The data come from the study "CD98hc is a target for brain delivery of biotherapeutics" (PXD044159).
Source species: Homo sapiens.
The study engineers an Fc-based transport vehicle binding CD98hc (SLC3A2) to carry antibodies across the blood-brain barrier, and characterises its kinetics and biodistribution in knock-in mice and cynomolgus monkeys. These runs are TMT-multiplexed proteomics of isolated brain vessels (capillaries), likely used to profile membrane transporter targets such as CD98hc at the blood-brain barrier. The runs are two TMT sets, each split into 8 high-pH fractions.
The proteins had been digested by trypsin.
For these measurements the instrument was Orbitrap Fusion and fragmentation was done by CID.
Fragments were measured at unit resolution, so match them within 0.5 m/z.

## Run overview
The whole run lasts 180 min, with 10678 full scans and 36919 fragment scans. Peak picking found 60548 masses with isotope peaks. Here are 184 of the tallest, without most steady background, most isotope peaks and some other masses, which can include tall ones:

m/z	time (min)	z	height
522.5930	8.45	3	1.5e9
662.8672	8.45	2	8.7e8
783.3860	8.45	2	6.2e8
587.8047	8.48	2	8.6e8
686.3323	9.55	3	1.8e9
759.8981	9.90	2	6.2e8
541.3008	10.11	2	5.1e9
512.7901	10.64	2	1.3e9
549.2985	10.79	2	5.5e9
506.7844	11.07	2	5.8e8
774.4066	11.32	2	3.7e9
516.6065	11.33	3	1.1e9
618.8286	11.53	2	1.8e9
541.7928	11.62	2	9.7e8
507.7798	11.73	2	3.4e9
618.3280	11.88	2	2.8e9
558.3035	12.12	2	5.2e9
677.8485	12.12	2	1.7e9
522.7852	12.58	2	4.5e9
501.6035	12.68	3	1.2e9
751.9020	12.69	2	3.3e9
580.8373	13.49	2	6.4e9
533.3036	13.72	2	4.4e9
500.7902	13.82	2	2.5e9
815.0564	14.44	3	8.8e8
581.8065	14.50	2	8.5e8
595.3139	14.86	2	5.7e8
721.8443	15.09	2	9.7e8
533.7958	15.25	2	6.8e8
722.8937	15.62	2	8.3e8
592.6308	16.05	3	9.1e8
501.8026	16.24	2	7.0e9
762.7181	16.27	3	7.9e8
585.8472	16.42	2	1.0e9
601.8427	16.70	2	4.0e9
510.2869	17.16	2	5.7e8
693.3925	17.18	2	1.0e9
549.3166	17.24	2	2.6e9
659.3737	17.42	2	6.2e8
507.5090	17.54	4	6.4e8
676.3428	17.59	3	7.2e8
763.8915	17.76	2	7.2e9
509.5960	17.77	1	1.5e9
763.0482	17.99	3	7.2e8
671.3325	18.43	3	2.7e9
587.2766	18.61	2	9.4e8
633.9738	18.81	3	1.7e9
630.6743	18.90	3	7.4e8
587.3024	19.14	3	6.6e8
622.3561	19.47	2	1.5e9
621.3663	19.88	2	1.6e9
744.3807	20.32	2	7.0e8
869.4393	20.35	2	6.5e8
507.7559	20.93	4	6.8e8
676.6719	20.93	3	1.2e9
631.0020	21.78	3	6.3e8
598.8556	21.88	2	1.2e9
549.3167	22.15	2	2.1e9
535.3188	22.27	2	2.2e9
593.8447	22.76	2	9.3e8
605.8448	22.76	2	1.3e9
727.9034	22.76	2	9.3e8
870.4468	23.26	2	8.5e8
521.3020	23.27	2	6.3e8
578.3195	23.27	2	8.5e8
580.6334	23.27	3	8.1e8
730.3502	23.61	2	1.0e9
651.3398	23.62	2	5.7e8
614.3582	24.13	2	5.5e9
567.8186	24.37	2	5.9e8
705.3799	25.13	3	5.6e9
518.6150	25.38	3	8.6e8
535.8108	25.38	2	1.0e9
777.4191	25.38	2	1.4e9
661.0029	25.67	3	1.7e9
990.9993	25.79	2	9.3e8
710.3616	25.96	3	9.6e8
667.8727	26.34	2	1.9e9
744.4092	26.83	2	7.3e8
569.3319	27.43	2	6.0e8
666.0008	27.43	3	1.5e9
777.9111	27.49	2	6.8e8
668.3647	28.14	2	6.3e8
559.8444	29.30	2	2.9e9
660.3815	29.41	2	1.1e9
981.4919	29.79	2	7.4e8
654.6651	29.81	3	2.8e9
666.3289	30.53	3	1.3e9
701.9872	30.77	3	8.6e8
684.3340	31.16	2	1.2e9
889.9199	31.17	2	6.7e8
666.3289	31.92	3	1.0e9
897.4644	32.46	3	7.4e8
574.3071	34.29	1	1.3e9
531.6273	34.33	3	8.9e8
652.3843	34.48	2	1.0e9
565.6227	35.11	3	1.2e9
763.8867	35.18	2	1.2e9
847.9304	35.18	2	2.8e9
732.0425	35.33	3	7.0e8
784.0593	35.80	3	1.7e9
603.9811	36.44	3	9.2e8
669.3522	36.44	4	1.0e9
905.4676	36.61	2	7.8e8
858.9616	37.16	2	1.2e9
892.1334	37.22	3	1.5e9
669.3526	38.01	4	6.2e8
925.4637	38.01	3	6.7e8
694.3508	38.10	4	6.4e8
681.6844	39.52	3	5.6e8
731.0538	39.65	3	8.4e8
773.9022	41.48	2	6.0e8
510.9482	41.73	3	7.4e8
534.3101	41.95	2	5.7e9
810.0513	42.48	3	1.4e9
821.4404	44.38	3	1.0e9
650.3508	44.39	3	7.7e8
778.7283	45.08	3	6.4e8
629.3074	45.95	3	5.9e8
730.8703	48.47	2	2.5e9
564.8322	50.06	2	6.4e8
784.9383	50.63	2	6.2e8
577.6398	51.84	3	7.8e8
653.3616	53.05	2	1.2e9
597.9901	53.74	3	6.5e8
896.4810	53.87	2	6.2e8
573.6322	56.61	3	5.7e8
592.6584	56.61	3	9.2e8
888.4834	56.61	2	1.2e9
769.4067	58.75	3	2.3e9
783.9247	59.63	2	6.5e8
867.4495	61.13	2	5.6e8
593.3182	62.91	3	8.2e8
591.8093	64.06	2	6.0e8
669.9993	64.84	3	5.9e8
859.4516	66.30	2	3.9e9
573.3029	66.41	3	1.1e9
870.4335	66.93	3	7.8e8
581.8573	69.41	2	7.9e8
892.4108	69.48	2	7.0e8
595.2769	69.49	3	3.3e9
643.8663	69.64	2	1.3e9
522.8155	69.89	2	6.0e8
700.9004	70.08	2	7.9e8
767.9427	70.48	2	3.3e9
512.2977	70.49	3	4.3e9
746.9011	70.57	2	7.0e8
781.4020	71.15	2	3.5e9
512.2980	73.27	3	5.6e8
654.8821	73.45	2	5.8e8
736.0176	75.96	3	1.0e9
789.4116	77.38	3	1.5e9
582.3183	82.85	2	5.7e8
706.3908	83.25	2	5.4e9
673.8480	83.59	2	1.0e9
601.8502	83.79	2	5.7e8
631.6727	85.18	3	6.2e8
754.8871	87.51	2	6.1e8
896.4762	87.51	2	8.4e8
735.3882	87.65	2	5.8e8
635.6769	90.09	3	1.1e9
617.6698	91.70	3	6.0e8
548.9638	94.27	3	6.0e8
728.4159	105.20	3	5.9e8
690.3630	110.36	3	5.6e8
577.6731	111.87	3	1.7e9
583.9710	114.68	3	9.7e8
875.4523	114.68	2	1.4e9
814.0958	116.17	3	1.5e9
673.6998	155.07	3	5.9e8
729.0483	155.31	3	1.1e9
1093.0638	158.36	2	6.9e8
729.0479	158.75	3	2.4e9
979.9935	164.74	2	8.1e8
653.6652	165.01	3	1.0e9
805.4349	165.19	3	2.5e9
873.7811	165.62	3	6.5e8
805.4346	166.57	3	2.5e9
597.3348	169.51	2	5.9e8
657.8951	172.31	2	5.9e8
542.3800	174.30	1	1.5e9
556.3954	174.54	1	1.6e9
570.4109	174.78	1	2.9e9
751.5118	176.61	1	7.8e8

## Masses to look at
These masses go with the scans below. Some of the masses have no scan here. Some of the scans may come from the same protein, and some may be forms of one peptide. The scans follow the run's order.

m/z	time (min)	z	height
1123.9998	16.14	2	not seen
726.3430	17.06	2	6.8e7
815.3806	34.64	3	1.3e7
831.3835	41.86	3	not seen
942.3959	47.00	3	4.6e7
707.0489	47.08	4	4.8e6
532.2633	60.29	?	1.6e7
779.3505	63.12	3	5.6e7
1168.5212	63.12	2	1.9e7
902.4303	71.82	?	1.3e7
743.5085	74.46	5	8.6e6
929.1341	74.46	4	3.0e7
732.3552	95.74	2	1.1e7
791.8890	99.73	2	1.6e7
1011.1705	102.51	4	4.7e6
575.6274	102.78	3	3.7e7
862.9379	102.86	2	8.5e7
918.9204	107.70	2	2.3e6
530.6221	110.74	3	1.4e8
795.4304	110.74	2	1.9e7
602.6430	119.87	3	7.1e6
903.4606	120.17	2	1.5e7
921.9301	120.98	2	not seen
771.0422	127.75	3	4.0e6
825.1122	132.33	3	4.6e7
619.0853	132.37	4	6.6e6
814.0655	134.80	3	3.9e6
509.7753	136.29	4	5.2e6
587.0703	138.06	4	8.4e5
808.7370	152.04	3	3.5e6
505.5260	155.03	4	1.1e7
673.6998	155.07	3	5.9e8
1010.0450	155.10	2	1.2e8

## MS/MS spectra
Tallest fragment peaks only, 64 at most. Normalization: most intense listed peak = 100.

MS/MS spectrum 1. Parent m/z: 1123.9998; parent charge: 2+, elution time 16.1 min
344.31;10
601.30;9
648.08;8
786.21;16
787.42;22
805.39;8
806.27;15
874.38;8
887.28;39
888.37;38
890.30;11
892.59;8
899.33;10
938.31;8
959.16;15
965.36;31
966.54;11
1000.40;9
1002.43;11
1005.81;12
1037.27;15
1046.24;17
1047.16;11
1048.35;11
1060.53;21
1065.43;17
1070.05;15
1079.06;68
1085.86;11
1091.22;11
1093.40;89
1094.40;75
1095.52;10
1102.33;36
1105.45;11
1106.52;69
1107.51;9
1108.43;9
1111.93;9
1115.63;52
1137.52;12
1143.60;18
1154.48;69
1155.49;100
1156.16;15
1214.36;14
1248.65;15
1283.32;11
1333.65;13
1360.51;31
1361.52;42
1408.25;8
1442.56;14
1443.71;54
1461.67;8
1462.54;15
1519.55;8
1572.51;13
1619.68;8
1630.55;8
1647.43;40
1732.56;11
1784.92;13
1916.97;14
Peptide call: (tmt)-TGQC(cam)EC(cam)QPGITGQHC(cam)ER
Certainty: very strong, 99%
From: Laminin subunit gamma-1 (LAMC1, P11047)
Interpreted peaks: 601.30 y4 | 786.21 y6 | 887.28 y7 | 1000.40 y8 | 1154.48 y10 | 1442.56 y12 | 959.16 y16++ | 805.39 b5 | 965.36 b6 | 1093.40 b7 | 1360.51 b10 | 1461.67 b11 | 892.59 b14++ | 1137.52 y10-NH3 | 787.42 b5-H2O | 648.08 a4 | 1065.43 a7 | 966.54 b6 isotope | 1094.40 b7 isotope

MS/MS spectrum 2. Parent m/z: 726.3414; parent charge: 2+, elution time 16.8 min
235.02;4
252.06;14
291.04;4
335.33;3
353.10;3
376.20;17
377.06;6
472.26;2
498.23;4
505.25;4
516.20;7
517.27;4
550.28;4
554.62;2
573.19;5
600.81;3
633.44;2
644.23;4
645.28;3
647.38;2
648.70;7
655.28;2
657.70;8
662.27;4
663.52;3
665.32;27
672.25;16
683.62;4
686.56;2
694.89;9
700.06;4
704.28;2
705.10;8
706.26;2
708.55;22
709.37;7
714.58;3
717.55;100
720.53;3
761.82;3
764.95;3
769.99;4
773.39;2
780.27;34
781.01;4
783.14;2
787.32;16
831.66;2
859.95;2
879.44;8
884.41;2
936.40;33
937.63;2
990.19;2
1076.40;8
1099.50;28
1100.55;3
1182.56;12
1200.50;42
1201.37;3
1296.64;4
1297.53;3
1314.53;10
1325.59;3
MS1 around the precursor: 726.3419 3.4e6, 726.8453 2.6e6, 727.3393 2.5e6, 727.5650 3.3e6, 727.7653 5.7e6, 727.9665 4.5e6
Peptide call: HNTYGVDC(cam)EK(tmt)
Certainty: very strong, 99%
From: Laminin subunit gamma-1 (LAMC1, P11047)
Interpreted peaks: 376.20 y1 | 505.25 y2 | 665.32 y3 | 780.27 y4 | 879.44 y5 | 936.40 y6 | 1099.50 y7 | 550.28 y7++ | 1200.50 y8 | 600.81 y8++ | 1314.53 y9 | 252.06 b2 | 353.10 b3 | 516.20 b4 | 573.19 b5 | 672.25 b6 | 787.32 b7 | 1076.40 b9 | 647.38 y3-H2O | 1182.56 y8-H2O | 1296.64 y9-H2O | 235.02 b2-NH3 | 498.23 b4-H2O | 655.28 b6-NH3 | 644.23 a6 | 717.55 prec-H2O++ | 377.06 y1 isotope | 1100.55 y7 isotope | 1201.37 y8 isotope

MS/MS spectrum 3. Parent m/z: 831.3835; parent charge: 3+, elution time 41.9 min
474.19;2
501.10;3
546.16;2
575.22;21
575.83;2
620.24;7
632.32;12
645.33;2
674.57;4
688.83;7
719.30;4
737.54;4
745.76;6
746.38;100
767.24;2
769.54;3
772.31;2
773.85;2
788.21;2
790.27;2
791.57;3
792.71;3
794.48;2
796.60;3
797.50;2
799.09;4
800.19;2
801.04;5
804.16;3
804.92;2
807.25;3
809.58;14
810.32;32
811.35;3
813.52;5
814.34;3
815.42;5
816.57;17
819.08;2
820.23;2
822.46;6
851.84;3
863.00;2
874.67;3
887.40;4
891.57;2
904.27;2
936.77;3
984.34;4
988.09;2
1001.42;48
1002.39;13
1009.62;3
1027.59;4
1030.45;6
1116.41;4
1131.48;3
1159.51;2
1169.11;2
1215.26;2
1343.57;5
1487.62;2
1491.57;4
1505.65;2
Peptide call: (tmt)-RLC(cam)QC(cam)SDNIDPNAVGNC(cam)NR
Certainty: very strong, 99%
From: Laminin subunit gamma-1 (LAMC1, P11047)
Interpreted peaks: 620.24 y5 | 719.30 y6 | 790.27 y7 | 1001.42 y9 | 1116.41 y10 | 1343.57 y12 | 474.19 b5++ | 575.22 b7++ | 632.32 b8++ | 688.83 b9++ | 1491.57 b10 | 746.38 b10++ | 851.84 b12++ | 1159.51 b18++ | 772.31 y7-H2O | 1131.48 b7-H2O | 1002.39 y9 isotope

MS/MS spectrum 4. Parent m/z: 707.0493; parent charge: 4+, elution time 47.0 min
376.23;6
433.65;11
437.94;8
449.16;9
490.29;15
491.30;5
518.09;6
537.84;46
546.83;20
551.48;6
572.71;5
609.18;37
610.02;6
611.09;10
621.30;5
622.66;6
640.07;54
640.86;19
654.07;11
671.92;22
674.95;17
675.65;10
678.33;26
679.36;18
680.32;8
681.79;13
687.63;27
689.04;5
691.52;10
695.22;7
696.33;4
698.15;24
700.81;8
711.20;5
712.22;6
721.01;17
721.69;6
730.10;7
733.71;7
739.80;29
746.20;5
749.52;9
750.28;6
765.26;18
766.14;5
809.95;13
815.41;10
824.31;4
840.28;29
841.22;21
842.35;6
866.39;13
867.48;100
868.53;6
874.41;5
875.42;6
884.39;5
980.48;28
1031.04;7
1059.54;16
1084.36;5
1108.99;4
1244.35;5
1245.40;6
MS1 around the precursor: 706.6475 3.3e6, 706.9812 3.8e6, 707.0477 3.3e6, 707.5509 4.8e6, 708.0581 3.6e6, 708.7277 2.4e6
Peptide call: (tmt)-VLC(cam)AC(cam)NGHSETC(cam)DPETGVC(cam)NC(cam)R
Certainty: strong, 90%
From: Laminin subunit gamma-1 (LAMC1, P11047)
Interpreted peaks: 449.16 y3 | 609.18 y4 | 765.26 y6 | 866.39 y7 | 433.65 y7++ | 546.83 y9++ | 730.10 b11++ | 809.95 b12++ | 867.48 b13++ | 980.48 b15++ | 1031.04 b16++ | 1059.54 b17++ | 1108.99 b18++ | 815.41 b5-H2O | 721.01 b11-H2O++ | 610.02 y4 isotope | 766.14 y6 isotope

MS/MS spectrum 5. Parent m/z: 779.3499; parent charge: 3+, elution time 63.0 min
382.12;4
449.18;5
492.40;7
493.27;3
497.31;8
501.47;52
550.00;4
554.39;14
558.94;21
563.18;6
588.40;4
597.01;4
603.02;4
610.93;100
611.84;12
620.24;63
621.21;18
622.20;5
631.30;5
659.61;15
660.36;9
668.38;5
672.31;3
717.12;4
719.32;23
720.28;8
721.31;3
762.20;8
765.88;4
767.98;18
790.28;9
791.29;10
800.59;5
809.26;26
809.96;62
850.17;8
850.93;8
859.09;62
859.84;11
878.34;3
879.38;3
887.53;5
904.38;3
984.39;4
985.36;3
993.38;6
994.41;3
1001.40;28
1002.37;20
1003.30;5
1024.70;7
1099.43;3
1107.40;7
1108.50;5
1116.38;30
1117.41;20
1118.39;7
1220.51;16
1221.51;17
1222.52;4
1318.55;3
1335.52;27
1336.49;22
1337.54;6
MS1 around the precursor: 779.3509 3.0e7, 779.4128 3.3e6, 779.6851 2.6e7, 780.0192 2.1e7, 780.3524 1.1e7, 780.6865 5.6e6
Against scan 3, this peptide measures about 156.10 Da lighter. Recurring here: scan 3's y5, y6, y7, y9 and y10. Moved by the same mass, divided by the ion's charge: that scan's b8++ to 554.39 (b7++ here), b9++ to 610.93 (b8++ here), b10 to 1335.52 (b9 here), b10++ to 668.38 (b9++ here).
Peptide call: (tmt)-LC(cam)QC(cam)SDNIDPNAVGNC(cam)NR
Certainty: very strong, 99%
From: Laminin subunit gamma-1 (LAMC1, P11047)
Interpreted peaks: 449.18 y3 | 563.18 y4 | 620.24 y5 | 719.32 y6 | 790.28 y7 | 904.38 y8 | 1001.40 y9 | 501.47 y9++ | 1116.38 y10 | 558.94 y10++ | 672.31 y12++ | 631.30 b3 | 791.29 b4 | 878.34 b5 | 993.38 b6 | 1107.40 b7 | 554.39 b7++ | 1220.51 b8 | 610.93 b8++ | 1335.52 b9 | 668.38 b9++ | 809.26 b12++ | 859.09 b13++ | 887.53 b14++ | 984.39 y9-NH3 | 1099.43 y10-NH3 | 1318.55 b9-NH3 | 621.21 y5 isotope | 720.28 y6 isotope | 994.41 b6 isotope | 1002.37 y9 isotope | 1108.50 b7 isotope | 1117.41 y10 isotope | 1336.49 b9 isotope

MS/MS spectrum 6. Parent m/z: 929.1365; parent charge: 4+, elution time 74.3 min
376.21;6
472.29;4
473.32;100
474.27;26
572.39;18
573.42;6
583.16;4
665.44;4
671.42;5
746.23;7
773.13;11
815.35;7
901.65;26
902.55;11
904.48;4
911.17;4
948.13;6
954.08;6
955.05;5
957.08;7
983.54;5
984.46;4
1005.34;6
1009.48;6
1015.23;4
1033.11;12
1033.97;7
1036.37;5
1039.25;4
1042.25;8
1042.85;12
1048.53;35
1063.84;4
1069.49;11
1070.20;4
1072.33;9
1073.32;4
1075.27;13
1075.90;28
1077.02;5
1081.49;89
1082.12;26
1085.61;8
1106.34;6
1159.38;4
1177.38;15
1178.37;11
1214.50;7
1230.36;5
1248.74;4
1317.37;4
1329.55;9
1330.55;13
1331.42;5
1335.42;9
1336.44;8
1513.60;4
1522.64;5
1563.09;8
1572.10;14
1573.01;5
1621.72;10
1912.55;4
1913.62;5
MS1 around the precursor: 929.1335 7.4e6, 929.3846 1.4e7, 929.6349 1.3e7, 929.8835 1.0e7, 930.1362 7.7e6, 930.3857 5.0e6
Peptide call: C(cam)SDGYYGDSTAGTSSDC(cam)QPC(cam)PC(cam)PGGSSC(cam)AVVPK(tmt)
Certainty: strong, 90%
From: Laminin subunit gamma-1 (LAMC1, P11047)
Interpreted peaks: 376.21 y1 | 473.32 y2 | 572.39 y3 | 671.42 y4 | 902.55 y6 | 773.13 y13++ | 901.65 y15++ | 583.16 b5 | 746.23 b6 | 1005.34 b9 | 1106.34 b10 | 1177.38 b11 | 1335.42 b13 | 1912.55 b18 | 1085.61 b20++ | 1159.38 b11-H2O | 1317.37 b13-H2O | 474.27 y2 isotope | 573.42 y3 isotope | 1178.37 b11 isotope | 1336.44 b13 isotope | 1913.62 b18 isotope

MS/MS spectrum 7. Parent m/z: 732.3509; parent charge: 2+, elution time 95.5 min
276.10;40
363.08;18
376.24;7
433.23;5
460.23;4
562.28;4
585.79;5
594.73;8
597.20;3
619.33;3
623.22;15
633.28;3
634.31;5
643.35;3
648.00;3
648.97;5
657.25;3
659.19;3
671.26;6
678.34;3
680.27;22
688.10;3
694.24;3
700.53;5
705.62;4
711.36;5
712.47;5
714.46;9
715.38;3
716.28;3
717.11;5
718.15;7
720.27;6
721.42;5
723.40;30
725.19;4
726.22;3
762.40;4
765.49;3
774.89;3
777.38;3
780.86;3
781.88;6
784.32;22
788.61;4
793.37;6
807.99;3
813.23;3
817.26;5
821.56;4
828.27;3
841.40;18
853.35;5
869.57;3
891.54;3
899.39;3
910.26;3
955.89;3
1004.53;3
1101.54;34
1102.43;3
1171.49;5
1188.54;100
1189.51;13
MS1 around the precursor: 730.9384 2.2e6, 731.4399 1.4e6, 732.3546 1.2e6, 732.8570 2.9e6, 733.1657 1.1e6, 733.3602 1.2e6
Peptide call: (tmt)-ETPNLGPYSPC(cam)
Certainty: strong, 90%
From: Laminin subunit gamma-1 (LAMC1, P11047)
Interpreted peaks: 276.10 y2 | 363.08 y3 | 623.22 y5 | 680.27 y6 | 793.37 y7 | 460.23 b2 | 671.26 b4 | 784.32 b5 | 841.40 b6 | 1101.54 b8 | 1188.54 b9 | 1171.49 b9-NH3 | 643.35 a4 | 723.40 prec-H2O++ | 1102.43 b8 isotope | 1189.51 b9 isotope

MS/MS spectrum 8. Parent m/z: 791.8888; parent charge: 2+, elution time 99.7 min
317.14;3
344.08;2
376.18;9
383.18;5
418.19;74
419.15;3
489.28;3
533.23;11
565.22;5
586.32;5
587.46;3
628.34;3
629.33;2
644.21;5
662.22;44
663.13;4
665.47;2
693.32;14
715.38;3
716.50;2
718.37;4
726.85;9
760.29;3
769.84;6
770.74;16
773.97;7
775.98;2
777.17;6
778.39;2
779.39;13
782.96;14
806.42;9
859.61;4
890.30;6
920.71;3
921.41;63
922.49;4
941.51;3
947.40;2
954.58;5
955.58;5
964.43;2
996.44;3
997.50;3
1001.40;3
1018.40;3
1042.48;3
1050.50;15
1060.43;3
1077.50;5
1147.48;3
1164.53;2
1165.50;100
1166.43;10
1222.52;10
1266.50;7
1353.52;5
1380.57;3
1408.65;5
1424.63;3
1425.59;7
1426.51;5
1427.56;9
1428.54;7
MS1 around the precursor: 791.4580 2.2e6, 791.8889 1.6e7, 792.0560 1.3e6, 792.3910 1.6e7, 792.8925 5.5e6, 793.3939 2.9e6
Peptide call: (tmt)-STFQIDEDGWR
Certainty: very strong, 99%
From: Laminin subunit gamma-1 (LAMC1, P11047)
Interpreted peaks: 533.23 y4 | 662.22 y5 | 777.17 y6 | 890.30 y7 | 1018.40 y8 | 1165.50 y9 | 1266.50 y10 | 317.14 b1 | 565.22 b3 | 693.32 b4 | 806.42 b5 | 921.41 b6 | 1050.50 b7 | 1222.52 b9 | 1408.65 b10 | 344.08 y2-NH3 | 644.21 y5-H2O | 760.29 y6-NH3 | 1001.40 y8-NH3 | 665.47 a4 | 1380.57 a10 | 418.19 y3 or b2 | 782.96 prec-H2O++ | 663.13 y5 isotope | 922.49 b6 isotope | 1166.43 y9 isotope

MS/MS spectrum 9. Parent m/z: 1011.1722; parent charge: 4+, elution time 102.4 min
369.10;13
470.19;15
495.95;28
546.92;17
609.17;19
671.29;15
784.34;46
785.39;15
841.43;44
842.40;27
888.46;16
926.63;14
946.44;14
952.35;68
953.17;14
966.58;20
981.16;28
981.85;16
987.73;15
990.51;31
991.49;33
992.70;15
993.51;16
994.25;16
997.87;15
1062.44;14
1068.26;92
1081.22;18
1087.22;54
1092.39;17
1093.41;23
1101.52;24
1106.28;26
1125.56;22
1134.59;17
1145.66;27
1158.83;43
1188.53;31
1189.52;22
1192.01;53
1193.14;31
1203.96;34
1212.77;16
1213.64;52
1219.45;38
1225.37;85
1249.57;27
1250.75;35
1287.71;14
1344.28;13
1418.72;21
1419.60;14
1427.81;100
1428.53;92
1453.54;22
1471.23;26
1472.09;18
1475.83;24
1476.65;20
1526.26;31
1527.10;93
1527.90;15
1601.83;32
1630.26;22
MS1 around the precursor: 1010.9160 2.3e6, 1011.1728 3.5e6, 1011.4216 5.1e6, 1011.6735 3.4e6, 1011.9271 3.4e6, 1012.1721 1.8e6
Compared with scan 4, the neutral mass is about 1216.49 Da heavier. Shared peaks include scan 4's y4 and y9++. Moved by the same mass, divided by the ion's charge: that scan's b13++ to 1475.83 (b24++ here).
Peptide call: (tmt)-ETPNLGPYSPC(cam)VLC(cam)AC(cam)N(deam)GHSETC(cam)DPETGVC(cam)NC(cam)R
Certainty: moderate, 80%
From: Laminin subunit gamma-1 (LAMC1, P11047), if the peptide is right
Interpreted peaks: 609.17 y4 | 1092.39 y9 | 546.92 y9++ | 997.87 y17++ | 1249.57 y21++ | 1427.81 y24++ | 952.35 y24+++ | 1471.23 y25++ | 981.16 y25+++ | 671.29 b4 | 784.34 b5 | 841.43 b6 | 1101.52 b8 | 1188.53 b9 | 1287.71 b21++ | 1475.83 b24++ | 785.39 b5 isotope | 842.40 b6 isotope | 1189.52 b9 isotope

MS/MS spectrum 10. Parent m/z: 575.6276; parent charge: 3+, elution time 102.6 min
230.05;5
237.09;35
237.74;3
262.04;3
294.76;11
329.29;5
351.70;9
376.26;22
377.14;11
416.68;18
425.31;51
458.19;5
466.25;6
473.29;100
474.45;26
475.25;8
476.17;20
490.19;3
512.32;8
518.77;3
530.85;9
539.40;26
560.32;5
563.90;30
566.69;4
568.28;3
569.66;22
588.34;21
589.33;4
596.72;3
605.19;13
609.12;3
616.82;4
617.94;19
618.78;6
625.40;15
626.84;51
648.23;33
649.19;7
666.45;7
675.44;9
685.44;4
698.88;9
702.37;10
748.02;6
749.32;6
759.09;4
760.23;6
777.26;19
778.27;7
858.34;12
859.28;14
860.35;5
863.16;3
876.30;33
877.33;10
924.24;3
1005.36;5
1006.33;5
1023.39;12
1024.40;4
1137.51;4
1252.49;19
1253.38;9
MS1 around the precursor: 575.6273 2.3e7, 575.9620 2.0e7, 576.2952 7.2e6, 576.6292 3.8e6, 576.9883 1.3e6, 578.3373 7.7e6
Peptide call: LNTFGDEVFNDPK(tmt)
Certainty: very strong, 99%
From: Laminin subunit gamma-1 (LAMC1, P11047)
Interpreted peaks: 376.26 y1 | 473.29 y2 | 237.09 y2++ | 588.34 y3 | 294.76 y3++ | 702.37 y4 | 351.70 y4++ | 425.31 y5++ | 539.40 y7++ | 596.72 y8++ | 625.40 y9++ | 698.88 y10++ | 476.17 b4 | 648.23 b6 | 777.26 b7 | 876.30 b8 | 1023.39 b9 | 512.32 b9++ | 1137.51 b10 | 1252.49 b11 | 626.84 b11++ | 675.44 b12++ | 458.19 b4-H2O | 760.23 b7-NH3 | 858.34 b8-H2O | 859.28 b8-NH3 | 1005.36 b9-H2O | 560.32 b10-H2O++ | 617.94 b11-H2O++ | 474.45 y2 isotope | 589.33 y3 isotope | 649.19 b6 isotope | 778.27 b7 isotope | 860.35 b8-NH3 isotope | 877.33 b8 isotope | 1024.40 b9 isotope | 1253.38 b11 isotope

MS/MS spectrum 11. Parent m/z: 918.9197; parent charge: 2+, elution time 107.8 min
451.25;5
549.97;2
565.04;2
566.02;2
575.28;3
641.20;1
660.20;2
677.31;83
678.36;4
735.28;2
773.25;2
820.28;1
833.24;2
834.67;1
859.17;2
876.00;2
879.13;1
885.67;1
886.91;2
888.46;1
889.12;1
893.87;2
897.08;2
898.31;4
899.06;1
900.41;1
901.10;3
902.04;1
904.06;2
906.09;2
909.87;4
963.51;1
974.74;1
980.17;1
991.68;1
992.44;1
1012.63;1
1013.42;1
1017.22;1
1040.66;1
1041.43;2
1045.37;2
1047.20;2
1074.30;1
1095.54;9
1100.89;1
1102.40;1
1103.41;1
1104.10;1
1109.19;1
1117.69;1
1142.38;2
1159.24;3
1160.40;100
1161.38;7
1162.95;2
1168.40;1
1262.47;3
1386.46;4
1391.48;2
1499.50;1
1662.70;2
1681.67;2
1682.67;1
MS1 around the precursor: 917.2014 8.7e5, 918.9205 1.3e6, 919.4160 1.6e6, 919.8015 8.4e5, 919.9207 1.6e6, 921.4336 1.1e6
Peptide call: (tmt)-SQ(deam)EC(cam)YFDPELYR
Certainty: very strong, 98%
From: Laminin subunit gamma-1 (LAMC1, P11047)
Interpreted peaks: 451.25 y3 | 677.31 y5 | 1262.47 y9 | 1391.48 y10 | 575.28 b3 | 898.31 b5 | 1045.37 b6 | 1160.40 b7 | 1386.46 b9 | 1662.70 b11 | 660.20 y5-NH3 | 909.87 prec-H2O++ | 678.36 y5 isotope | 1161.38 b7 isotope

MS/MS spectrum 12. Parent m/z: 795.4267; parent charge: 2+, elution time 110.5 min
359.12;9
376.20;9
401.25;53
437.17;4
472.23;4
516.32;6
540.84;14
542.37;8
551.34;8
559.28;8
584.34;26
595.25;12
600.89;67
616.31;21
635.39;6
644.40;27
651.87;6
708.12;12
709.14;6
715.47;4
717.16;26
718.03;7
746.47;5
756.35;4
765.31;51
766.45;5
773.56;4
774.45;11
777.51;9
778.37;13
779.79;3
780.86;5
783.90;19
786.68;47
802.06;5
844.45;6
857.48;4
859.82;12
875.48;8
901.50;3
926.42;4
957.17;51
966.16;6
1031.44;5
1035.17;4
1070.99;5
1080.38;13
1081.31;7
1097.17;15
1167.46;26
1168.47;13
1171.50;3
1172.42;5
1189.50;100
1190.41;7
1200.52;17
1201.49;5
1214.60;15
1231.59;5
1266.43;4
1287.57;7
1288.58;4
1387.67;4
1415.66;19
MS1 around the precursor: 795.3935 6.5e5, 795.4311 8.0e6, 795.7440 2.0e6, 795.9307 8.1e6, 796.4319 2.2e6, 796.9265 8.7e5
Peptide call: (tmt)-EAEREVMDLLR
Certainty: very strong, 99%
From: Laminin subunit gamma-1 (LAMC1, P11047)
Interpreted peaks: 401.25 y3 | 516.32 y4 | 746.47 y6 | 875.48 y7 | 1031.44 y8 | 1231.59 y10 | 616.31 y10++ | 359.12 b1 | 559.28 b3 | 715.47 b4 | 844.45 b5 | 1189.50 b8 | 595.25 b8++ | 1415.66 b10 | 857.48 y7-H2O | 1214.60 y10-NH3 | 926.42 b6-NH3 | 1171.50 b8-H2O | 1172.42 b8-NH3 | 1387.67 a10 | 786.68 prec-H2O++ | 1190.41 b8 isotope

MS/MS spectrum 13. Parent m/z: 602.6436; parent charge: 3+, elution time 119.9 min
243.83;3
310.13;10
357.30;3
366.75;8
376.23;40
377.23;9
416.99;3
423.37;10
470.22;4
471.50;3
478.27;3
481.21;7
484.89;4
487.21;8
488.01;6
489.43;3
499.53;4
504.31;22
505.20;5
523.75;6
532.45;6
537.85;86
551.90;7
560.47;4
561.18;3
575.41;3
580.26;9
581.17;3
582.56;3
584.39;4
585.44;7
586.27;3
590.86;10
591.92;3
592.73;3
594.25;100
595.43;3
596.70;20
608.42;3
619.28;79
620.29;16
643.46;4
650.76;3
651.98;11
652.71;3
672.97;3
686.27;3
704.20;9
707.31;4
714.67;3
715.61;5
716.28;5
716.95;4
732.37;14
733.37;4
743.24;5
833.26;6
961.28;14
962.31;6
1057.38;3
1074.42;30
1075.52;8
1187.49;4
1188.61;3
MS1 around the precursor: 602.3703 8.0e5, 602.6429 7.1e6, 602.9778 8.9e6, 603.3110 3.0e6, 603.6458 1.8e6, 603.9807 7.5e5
Peptide call: M(ox)EAENLEQLIDQK(tmt)
Certainty: very strong, 99%
From: Laminin subunit gamma-1 (LAMC1, P11047)
Interpreted peaks: 376.23 y1 | 504.31 y2 | 619.28 y3 | 310.13 y3++ | 732.37 y4 | 366.75 y4++ | 423.37 y5++ | 551.90 y7++ | 608.42 y8++ | 704.20 b6 | 833.26 b7 | 961.28 b8 | 481.21 b8++ | 1074.42 b9 | 537.85 b9++ | 1187.49 b10 | 594.25 b10++ | 651.98 b11++ | 1057.38 b9-NH3 | 487.21 y6++ or y2-NH3 | 596.70 prec-H2O+++ | 377.23 y1 isotope | 505.20 y2 isotope | 620.29 y3 isotope | 733.37 y4 isotope | 962.31 b8 isotope | 1075.52 b9 isotope | 1188.61 b10 isotope

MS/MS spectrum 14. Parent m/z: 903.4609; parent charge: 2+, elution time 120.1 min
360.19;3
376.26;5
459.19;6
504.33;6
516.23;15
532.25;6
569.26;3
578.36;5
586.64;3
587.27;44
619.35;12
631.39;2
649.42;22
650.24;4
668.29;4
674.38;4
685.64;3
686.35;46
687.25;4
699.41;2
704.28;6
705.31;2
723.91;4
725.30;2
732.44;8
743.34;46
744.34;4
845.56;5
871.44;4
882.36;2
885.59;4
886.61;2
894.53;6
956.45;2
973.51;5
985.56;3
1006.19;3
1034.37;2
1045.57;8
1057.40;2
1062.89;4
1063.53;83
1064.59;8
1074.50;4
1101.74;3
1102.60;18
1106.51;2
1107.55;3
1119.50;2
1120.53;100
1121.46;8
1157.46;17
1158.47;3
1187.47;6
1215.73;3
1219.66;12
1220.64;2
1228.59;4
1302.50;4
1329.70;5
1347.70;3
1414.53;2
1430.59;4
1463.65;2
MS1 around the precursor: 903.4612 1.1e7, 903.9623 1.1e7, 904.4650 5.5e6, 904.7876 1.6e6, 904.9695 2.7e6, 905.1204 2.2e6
The same neutral mass as scan 13, in a different charge state and at about the same time. Shared peaks include that scan's b6, b9, b10, y1, y2, y3 and y4.
Peptide call: M(ox)EAENLEQLIDQK(tmt)
Certainty: very strong, 99%
From: Laminin subunit gamma-1 (LAMC1, P11047)
Interpreted peaks: 376.26 y1 | 504.33 y2 | 619.35 y3 | 732.44 y4 | 845.56 y5 | 973.51 y6 | 1102.60 y7 | 1215.73 y8 | 1329.70 y9 | 704.28 b6 | 1074.50 b9 | 1187.47 b10 | 1302.50 b11 | 1430.59 b12 | 956.45 y6-NH3 | 459.19 b4-H2O | 686.35 b6-H2O | 1057.40 b9-NH3 | 894.53 prec-H2O++ | 705.31 b6 isotope

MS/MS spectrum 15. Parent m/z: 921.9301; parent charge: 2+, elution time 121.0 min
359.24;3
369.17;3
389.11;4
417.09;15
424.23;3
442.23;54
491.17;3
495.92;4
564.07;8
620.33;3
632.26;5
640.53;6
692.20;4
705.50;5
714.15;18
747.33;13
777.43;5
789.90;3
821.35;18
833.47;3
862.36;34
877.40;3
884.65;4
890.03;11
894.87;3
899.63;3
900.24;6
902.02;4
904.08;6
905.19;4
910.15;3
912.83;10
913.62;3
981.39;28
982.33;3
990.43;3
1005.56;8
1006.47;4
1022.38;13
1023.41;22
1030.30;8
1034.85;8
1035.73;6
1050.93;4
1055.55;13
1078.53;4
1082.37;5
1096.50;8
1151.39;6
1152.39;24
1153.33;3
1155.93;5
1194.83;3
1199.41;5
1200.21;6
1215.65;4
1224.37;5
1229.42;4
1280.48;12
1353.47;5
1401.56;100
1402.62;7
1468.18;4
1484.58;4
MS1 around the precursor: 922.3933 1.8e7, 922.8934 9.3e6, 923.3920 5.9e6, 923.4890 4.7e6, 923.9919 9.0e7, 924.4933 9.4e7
Peptide call: (tmt)-ELC(cam)DDGYFGDPLGR
Certainty: very strong, 99%
From: Laminin subunit gamma-1 (LAMC1, P11047)
Interpreted peaks: 442.23 y4 | 981.39 y9 | 1096.50 y10 | 1484.58 y13 | 359.24 b1 | 632.26 b3 | 747.33 b4 | 862.36 b5 | 1082.37 b7 | 1229.42 b8 | 1401.56 b10 | 424.23 y4-H2O | 1078.53 y10-H2O | 1353.47 y12-H2O | 912.83 prec-H2O++ | 982.33 y9 isotope | 1402.62 b10 isotope

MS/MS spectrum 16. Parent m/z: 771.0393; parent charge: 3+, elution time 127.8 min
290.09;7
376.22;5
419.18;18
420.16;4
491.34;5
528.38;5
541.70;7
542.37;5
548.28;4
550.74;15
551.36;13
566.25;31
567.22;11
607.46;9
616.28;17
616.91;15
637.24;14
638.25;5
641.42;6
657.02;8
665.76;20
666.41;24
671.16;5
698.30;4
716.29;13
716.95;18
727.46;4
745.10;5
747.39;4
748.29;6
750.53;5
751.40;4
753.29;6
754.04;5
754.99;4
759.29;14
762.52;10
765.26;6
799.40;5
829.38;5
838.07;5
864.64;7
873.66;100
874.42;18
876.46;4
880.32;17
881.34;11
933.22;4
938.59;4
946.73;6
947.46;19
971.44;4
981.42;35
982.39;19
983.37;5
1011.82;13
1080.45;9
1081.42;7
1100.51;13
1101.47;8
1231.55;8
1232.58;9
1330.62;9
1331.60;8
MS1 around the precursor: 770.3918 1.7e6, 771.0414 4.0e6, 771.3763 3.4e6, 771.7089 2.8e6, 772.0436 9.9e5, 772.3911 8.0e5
Peptide call: (tmt)-IANLGTGDEMVTDQAFEDR
Certainty: very strong, 99%
From: Laminin subunit gamma-1 (LAMC1, P11047)
Interpreted peaks: 290.09 y2 | 419.18 y3 | 566.25 y4 | 637.24 y5 | 880.32 y7 | 981.42 y8 | 491.34 y8++ | 1080.45 y9 | 528.38 b3 | 641.42 b4 | 698.30 b5 | 799.40 b6 | 971.44 b8 | 1100.51 b9 | 550.74 b9++ | 1231.55 b10 | 616.28 b10++ | 1330.62 b11 | 665.76 b11++ | 716.29 b12++ | 838.07 b14++ | 873.66 b15++ | 947.46 b16++ | 1011.82 b17++ | 548.28 y4-H2O | 747.39 y6-H2O | 607.46 b10-H2O++ | 420.16 y3 isotope | 567.22 y4 isotope | 638.25 y5 isotope | 881.34 y7 isotope | 982.39 y8 isotope | 1081.42 y9 isotope | 1101.47 b9 isotope | 1331.60 b11 isotope

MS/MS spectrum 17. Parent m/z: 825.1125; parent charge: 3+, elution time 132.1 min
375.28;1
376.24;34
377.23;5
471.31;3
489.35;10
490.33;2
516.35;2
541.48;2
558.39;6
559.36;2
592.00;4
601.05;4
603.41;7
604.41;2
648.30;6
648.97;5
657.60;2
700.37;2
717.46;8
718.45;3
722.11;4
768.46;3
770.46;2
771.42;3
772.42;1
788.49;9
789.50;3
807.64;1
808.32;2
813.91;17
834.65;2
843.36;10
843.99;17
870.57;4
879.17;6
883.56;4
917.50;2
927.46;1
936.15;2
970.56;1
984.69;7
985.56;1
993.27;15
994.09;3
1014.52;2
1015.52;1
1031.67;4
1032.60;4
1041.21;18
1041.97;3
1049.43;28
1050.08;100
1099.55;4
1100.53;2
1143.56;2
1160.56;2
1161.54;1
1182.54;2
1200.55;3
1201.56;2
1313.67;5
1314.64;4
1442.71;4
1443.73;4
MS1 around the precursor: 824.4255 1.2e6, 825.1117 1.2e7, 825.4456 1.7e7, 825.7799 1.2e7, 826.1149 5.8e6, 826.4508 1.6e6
Peptide call: (tmt)-QLSPLDSETLENEANNIK(tmt)
Certainty: very strong, 99%
From: Laminin subunit gamma-1 (LAMC1, P11047)
Interpreted peaks: 376.24 y1 | 489.35 y2 | 603.41 y3 | 717.46 y4 | 788.49 y5 | 917.50 y6 | 1031.67 y7 | 471.31 b2 | 558.39 b3 | 768.46 b5 | 883.56 b6 | 970.56 b7 | 1099.55 b8 | 1200.55 b9 | 601.05 b9++ | 1313.67 b10 | 1442.71 b11 | 722.11 b11++ | 843.36 b13++ | 879.17 b14++ | 936.15 b15++ | 771.42 y5-NH3 | 1014.52 y7-NH3 | 592.00 b9-H2O++ | 993.27 b16++ or y16-H2O++ | 1049.43 b17++ or y17-H2O++ | 377.23 y1 isotope | 490.33 y2 isotope | 559.36 b3 isotope | 604.41 y3 isotope | 718.45 y4 isotope | 772.42 y5-NH3 isotope | 789.50 y5 isotope | 1015.52 y7-NH3 isotope | 1100.53 b8 isotope | 1201.56 b9 isotope | 1314.64 b10 isotope | 1443.73 b11 isotope

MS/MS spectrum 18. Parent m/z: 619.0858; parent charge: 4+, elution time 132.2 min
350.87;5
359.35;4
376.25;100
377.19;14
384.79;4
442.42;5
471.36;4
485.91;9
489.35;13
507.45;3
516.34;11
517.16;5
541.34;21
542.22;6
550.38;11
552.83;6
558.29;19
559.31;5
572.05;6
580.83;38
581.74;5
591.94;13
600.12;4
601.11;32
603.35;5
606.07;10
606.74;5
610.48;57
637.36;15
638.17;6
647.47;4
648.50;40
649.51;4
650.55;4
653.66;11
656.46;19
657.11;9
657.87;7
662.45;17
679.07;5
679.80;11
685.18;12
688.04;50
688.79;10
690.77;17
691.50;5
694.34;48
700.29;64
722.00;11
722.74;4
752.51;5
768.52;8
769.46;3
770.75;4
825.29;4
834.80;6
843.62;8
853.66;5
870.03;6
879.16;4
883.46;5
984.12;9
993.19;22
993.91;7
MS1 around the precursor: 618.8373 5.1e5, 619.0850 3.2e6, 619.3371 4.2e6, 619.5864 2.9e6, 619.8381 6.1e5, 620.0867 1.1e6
Same neutral mass as scan 17, at another charge and at about the same time. Shared peaks include scan 17's b3, b5, b6, b9++, b11++, y1, y2 and y3.
Peptide call: (tmt)-QLSPLDSETLENEANNIK(tmt)
Certainty: very strong, 99%
From: Laminin subunit gamma-1 (LAMC1, P11047)
Interpreted peaks: 376.25 y1 | 489.35 y2 | 603.35 y3 | 516.34 y7++ | 580.83 y8++ | 688.04 y10++ | 752.51 y11++ | 558.29 b3 | 768.52 b5 | 883.46 b6 | 485.91 b7++ | 601.11 b9++ | 722.00 b11++ | 541.34 b3-NH3 | 591.94 b9-H2O++ | 648.50 b10-H2O++ | 984.12 b16-H2O++ | 637.36 y9++ or b4-H2O | 993.19 b16++ or y16-H2O++ | 377.19 y1 isotope | 542.22 b3-NH3 isotope | 559.31 b3 isotope | 769.46 b5 isotope

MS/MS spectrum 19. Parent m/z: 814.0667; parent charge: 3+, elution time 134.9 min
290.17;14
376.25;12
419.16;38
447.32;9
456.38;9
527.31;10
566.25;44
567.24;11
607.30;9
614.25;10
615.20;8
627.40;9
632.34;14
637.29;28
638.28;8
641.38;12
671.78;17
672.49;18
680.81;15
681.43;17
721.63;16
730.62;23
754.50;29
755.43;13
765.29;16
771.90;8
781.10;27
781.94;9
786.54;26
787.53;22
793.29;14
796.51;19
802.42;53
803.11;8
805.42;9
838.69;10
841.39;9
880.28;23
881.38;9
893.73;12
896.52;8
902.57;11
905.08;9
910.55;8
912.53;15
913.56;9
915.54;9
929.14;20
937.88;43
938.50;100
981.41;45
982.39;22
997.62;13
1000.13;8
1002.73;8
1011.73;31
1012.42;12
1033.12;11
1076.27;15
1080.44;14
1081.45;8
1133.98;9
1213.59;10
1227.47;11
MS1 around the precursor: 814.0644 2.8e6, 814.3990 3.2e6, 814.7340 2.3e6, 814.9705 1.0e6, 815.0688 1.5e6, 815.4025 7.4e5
Relative to scan 16, this peptide measures about 129.08 Da heavier. Recurring here: that scan's y2, y3, y4, y5, y7, y8 and y9. Moved by the same mass, divided by the ion's charge: that scan's b10++ to 680.81 (b11++ here), b11++ to 730.62 (b12++ here), b12++ to 781.10 (b13++ here), b14++ to 902.57 (b15++ here), b15++ to 937.88 (b16++ here).
Peptide call: (tmt)-LIANLGTGDEM(ox)VTDQAFEDR
Certainty: very strong, 99%
From: Laminin subunit gamma-1 (LAMC1, P11047)
Interpreted peaks: 290.17 y2 | 419.16 y3 | 566.25 y4 | 637.29 y5 | 765.29 y6 | 880.28 y7 | 981.41 y8 | 1080.44 y9 | 1227.47 y10 | 614.25 y10++ | 456.38 b2 | 527.31 b3 | 641.38 b4 | 754.50 b5 | 912.53 b7 | 1213.59 b10 | 607.30 b10++ | 680.81 b11++ | 730.62 b12++ | 781.10 b13++ | 838.69 b14++ | 902.57 b15++ | 937.88 b16++ | 1011.73 b17++ | 1076.27 b18++ | 1133.98 b19++ | 671.78 b11-H2O++ | 771.90 b13-H2O++ | 929.14 b16-H2O++ | 567.24 y4 isotope | 638.28 y5 isotope | 755.43 b5 isotope | 881.38 y7 isotope | 913.56 b7 isotope | 982.39 y8 isotope | 1081.45 y9 isotope

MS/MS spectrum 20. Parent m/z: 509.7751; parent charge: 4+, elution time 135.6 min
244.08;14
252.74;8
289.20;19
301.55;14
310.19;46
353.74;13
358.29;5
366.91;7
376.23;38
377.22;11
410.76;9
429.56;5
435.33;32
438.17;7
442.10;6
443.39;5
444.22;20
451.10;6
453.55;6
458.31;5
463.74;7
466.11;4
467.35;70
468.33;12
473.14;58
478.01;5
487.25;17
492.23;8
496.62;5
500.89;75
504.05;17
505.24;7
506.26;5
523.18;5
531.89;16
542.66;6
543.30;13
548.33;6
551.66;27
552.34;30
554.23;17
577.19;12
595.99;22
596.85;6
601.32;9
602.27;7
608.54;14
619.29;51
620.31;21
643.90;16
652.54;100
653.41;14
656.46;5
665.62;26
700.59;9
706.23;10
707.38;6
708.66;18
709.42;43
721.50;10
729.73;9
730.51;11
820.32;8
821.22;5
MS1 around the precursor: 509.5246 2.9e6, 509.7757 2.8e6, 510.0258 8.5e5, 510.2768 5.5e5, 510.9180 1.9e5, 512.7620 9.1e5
Peptide call: (tmt)-M(ox)EAENLEQLIDQK(tmt) at M+1
Certainty: very strong, 98%
From: Laminin subunit gamma-1 (LAMC1, P11047)
Interpreted peaks: 376.23 y1 | 252.74 y2++ | 619.29 y3 | 310.19 y3++ | 551.66 y7++ | 608.54 y8++ | 665.62 y9++ | 729.73 y10++ | 577.19 b3 | 706.23 b4 | 820.32 b5 | 467.35 b6++ | 531.89 b7++ | 595.99 b8++ | 652.54 b9++ | 601.32 y3-H2O | 487.25 y6++ or y2-NH3 | 620.31 y3 isotope | 821.22 b5 isotope

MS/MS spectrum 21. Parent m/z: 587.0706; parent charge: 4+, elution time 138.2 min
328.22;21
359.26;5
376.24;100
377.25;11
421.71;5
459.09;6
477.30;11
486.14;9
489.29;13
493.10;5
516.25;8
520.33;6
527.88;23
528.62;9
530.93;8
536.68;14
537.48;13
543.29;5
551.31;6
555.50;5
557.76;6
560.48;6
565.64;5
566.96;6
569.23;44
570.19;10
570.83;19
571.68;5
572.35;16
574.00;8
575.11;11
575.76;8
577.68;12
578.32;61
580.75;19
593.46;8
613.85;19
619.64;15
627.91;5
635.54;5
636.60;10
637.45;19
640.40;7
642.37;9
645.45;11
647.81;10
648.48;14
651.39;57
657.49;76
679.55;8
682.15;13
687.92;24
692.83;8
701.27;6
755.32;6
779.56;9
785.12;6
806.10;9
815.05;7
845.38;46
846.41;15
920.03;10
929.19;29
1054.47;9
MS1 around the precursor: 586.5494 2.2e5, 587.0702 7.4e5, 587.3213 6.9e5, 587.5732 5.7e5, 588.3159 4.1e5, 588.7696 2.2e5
Compared with scan 18, the neutral mass is about 128.06 Da lighter. Shared peaks include that scan's y1, y2, y7++, y8++ and y10++. Moved by the same mass, divided by the ion's charge: that scan's b5 to 640.40 (b4 here), b6 to 755.32 (b5 here), b9++ to 536.68 (b8++ here).
Peptide call: (tmt)-LSPLDSETLENEANNIK(tmt)
Certainty: very strong, 99%
From: Laminin subunit gamma-1 (LAMC1, P11047)
Interpreted peaks: 376.24 y1 | 489.29 y2 | 516.25 y7++ | 580.75 y8++ | 637.45 y9++ | 687.92 y10++ | 640.40 b4 | 755.32 b5 | 536.68 b8++ | 593.46 b9++ | 779.56 b12++ | 815.05 b13++ | 929.19 b15++ | 527.88 b8-H2O++ | 806.10 b13-H2O++ | 920.03 b15-H2O++ | 377.25 y1 isotope

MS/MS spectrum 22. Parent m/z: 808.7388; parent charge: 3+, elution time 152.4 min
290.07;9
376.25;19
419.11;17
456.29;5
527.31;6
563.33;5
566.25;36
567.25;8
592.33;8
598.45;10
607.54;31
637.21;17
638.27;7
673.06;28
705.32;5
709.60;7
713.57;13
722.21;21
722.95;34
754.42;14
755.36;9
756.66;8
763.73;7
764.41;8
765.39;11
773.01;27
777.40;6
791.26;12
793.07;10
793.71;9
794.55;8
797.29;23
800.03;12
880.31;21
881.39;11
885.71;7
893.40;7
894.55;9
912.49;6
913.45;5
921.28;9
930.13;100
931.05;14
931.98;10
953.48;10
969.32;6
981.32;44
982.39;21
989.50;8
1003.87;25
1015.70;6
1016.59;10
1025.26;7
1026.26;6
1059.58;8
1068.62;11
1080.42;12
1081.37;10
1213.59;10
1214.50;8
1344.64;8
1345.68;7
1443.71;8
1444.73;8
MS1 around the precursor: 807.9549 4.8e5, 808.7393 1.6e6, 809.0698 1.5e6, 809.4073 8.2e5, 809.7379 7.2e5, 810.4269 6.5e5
Compared with scan 19, the neutral mass is about 15.98 Da lighter. The peaks in common include scan 19's y2, y3, y4, y5, y6, y7, y8 and y9. Moved by the same mass, divided by the ion's charge: scan 19's b11++ to 673.06, b12++ to 722.21, b13++ to 773.01, b16++ to 930.13, b17++ to 1003.87.
Peptide call: (tmt)-LIANLGTGDEMVTDQAFEDR
Certainty: very strong, 99%
From: Laminin subunit gamma-1 (LAMC1, P11047)
Interpreted peaks: 290.07 y2 | 419.11 y3 | 566.25 y4 | 637.21 y5 | 765.39 y6 | 880.31 y7 | 981.32 y8 | 1080.42 y9 | 756.66 y13++ | 456.29 b2 | 527.31 b3 | 754.42 b5 | 912.49 b7 | 1213.59 b10 | 607.54 b10++ | 1344.64 b11 | 673.06 b11++ | 1443.71 b12 | 722.21 b12++ | 773.01 b13++ | 930.13 b16++ | 1003.87 b17++ | 598.45 b10-H2O++ | 713.57 b12-H2O++ | 894.55 b15++ or b7-H2O | 567.25 y4 isotope | 638.27 y5 isotope | 881.39 y7 isotope | 982.39 y8 isotope | 1081.37 y9 isotope | 1214.50 b10 isotope | 1345.68 b11 isotope | 1444.73 b12 isotope

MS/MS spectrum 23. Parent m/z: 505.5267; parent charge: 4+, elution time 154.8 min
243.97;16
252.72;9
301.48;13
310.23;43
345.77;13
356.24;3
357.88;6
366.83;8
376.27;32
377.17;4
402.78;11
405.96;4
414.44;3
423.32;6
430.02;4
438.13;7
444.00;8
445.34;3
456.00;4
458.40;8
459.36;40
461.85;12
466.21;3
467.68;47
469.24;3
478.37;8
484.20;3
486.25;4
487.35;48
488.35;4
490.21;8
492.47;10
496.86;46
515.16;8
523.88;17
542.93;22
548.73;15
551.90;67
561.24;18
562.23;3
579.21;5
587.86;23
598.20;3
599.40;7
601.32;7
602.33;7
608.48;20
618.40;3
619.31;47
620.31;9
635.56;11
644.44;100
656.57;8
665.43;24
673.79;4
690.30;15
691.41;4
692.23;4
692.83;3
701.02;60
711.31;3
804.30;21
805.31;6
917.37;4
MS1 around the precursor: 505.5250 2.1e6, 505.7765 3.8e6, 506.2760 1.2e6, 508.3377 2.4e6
Against scan 13, the neutral mass is about 213.17 Da heavier. Recurring here: that scan's y1, y3, y3++, y4++, y5++, y7++ and y8++. Shifted by that mass, divided by the ion's charge: that scan's b6 to 917.37, b8++ to 587.86, b9++ to 644.44, b10++ to 701.02.
Peptide call: (tmt)-MEAENLEQLIDQK(tmt)
Certainty: very strong, 99%
From: Laminin subunit gamma-1 (LAMC1, P11047)
Interpreted peaks: 376.27 y1 | 252.72 y2++ | 619.31 y3 | 310.23 y3++ | 366.83 y4++ | 423.32 y5++ | 487.35 y6++ | 551.90 y7++ | 608.48 y8++ | 665.43 y9++ | 490.21 b2 | 561.24 b3 | 690.30 b4 | 345.77 b4++ | 804.30 b5 | 402.78 b5++ | 917.37 b6 | 459.36 b6++ | 523.88 b7++ | 587.86 b8++ | 644.44 b9++ | 701.02 b10++ | 486.25 y2-H2O | 601.32 y3-H2O | 602.33 y3-NH3 | 478.37 y6-H2O++ | 542.93 y7-H2O++ | 656.57 y9-H2O++ | 377.17 y1 isotope | 562.23 b3 isotope | 620.31 y3 isotope | 691.41 b4 isotope | 805.31 b5 isotope

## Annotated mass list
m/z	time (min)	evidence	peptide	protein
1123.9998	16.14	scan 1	(tmt)-TGQC(cam)EC(cam)QPGITGQHC(cam)ER	LAMC1
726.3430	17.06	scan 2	HNTYGVDC(cam)EK(tmt)	LAMC1
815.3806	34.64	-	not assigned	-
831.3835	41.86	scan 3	(tmt)-RLC(cam)QC(cam)SDNIDPNAVGNC(cam)NR	LAMC1
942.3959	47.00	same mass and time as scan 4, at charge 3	(tmt)-VLC(cam)AC(cam)NGHSETC(cam)DPETGVC(cam)NC(cam)R	LAMC1
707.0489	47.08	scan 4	(tmt)-VLC(cam)AC(cam)NGHSETC(cam)DPETGVC(cam)NC(cam)R	LAMC1
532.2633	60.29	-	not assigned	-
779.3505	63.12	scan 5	(tmt)-LC(cam)QC(cam)SDNIDPNAVGNC(cam)NR	LAMC1
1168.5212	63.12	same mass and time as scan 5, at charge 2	(tmt)-LC(cam)QC(cam)SDNIDPNAVGNC(cam)NR	LAMC1
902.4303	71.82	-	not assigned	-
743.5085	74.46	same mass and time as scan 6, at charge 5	C(cam)SDGYYGDSTAGTSSDC(cam)QPC(cam)PC(cam)PGGSSC(cam)AVVPK(tmt)	LAMC1
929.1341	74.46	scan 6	C(cam)SDGYYGDSTAGTSSDC(cam)QPC(cam)PC(cam)PGGSSC(cam)AVVPK(tmt)	LAMC1
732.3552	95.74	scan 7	(tmt)-ETPNLGPYSPC(cam)	LAMC1
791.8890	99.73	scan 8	(tmt)-STFQIDEDGWR	LAMC1
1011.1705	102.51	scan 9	(tmt)-ETPNLGPYSPC(cam)VLC(cam)AC(cam)N(deam)GHSETC(cam)DPETGVC(cam)NC(cam)R (uncertain)	LAMC1, if the peptide is right
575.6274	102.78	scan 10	LNTFGDEVFNDPK(tmt)	LAMC1
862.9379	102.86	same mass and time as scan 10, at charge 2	LNTFGDEVFNDPK(tmt)	LAMC1
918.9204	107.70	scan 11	(tmt)-SQ(deam)EC(cam)YFDPELYR	LAMC1
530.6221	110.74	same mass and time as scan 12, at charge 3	(tmt)-EAEREVMDLLR	LAMC1
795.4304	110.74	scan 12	(tmt)-EAEREVMDLLR	LAMC1
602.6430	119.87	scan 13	M(ox)EAENLEQLIDQK(tmt)	LAMC1
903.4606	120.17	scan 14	M(ox)EAENLEQLIDQK(tmt)	LAMC1
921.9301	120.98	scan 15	(tmt)-ELC(cam)DDGYFGDPLGR	LAMC1
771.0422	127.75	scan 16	(tmt)-IANLGTGDEMVTDQAFEDR	LAMC1
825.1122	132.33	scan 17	(tmt)-QLSPLDSETLENEANNIK(tmt)	LAMC1
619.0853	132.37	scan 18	(tmt)-QLSPLDSETLENEANNIK(tmt)	LAMC1
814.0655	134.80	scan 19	(tmt)-LIANLGTGDEM(ox)VTDQAFEDR	LAMC1
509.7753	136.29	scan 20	(tmt)-M(ox)EAENLEQLIDQK(tmt) at M+1	LAMC1
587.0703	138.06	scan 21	(tmt)-LSPLDSETLENEANNIK(tmt)	LAMC1
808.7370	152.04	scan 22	(tmt)-LIANLGTGDEMVTDQAFEDR	LAMC1
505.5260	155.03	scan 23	(tmt)-MEAENLEQLIDQK(tmt)	LAMC1
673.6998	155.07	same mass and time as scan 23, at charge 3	(tmt)-MEAENLEQLIDQK(tmt)	LAMC1
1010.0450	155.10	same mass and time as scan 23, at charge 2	(tmt)-MEAENLEQLIDQK(tmt)	LAMC1

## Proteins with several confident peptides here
- Scans 1, 2, 3, 4, 5, 6, 7, 8, 10, 11, 12, 13, 14, 15, 16, 17, 18, 19, 20, 21, 22 and 23: 17 peptides of Laminin subunit gamma-1 (LAMC1, P11047). These scans cover residues 256-268, 309-318, 348-359, 517-527, 711-743, 754-786, 805-818, 826-844, 951-967, 1055-1074, 1077-1087 and 1273-1303 of its 1609 residues. Scan 9 may belong here too.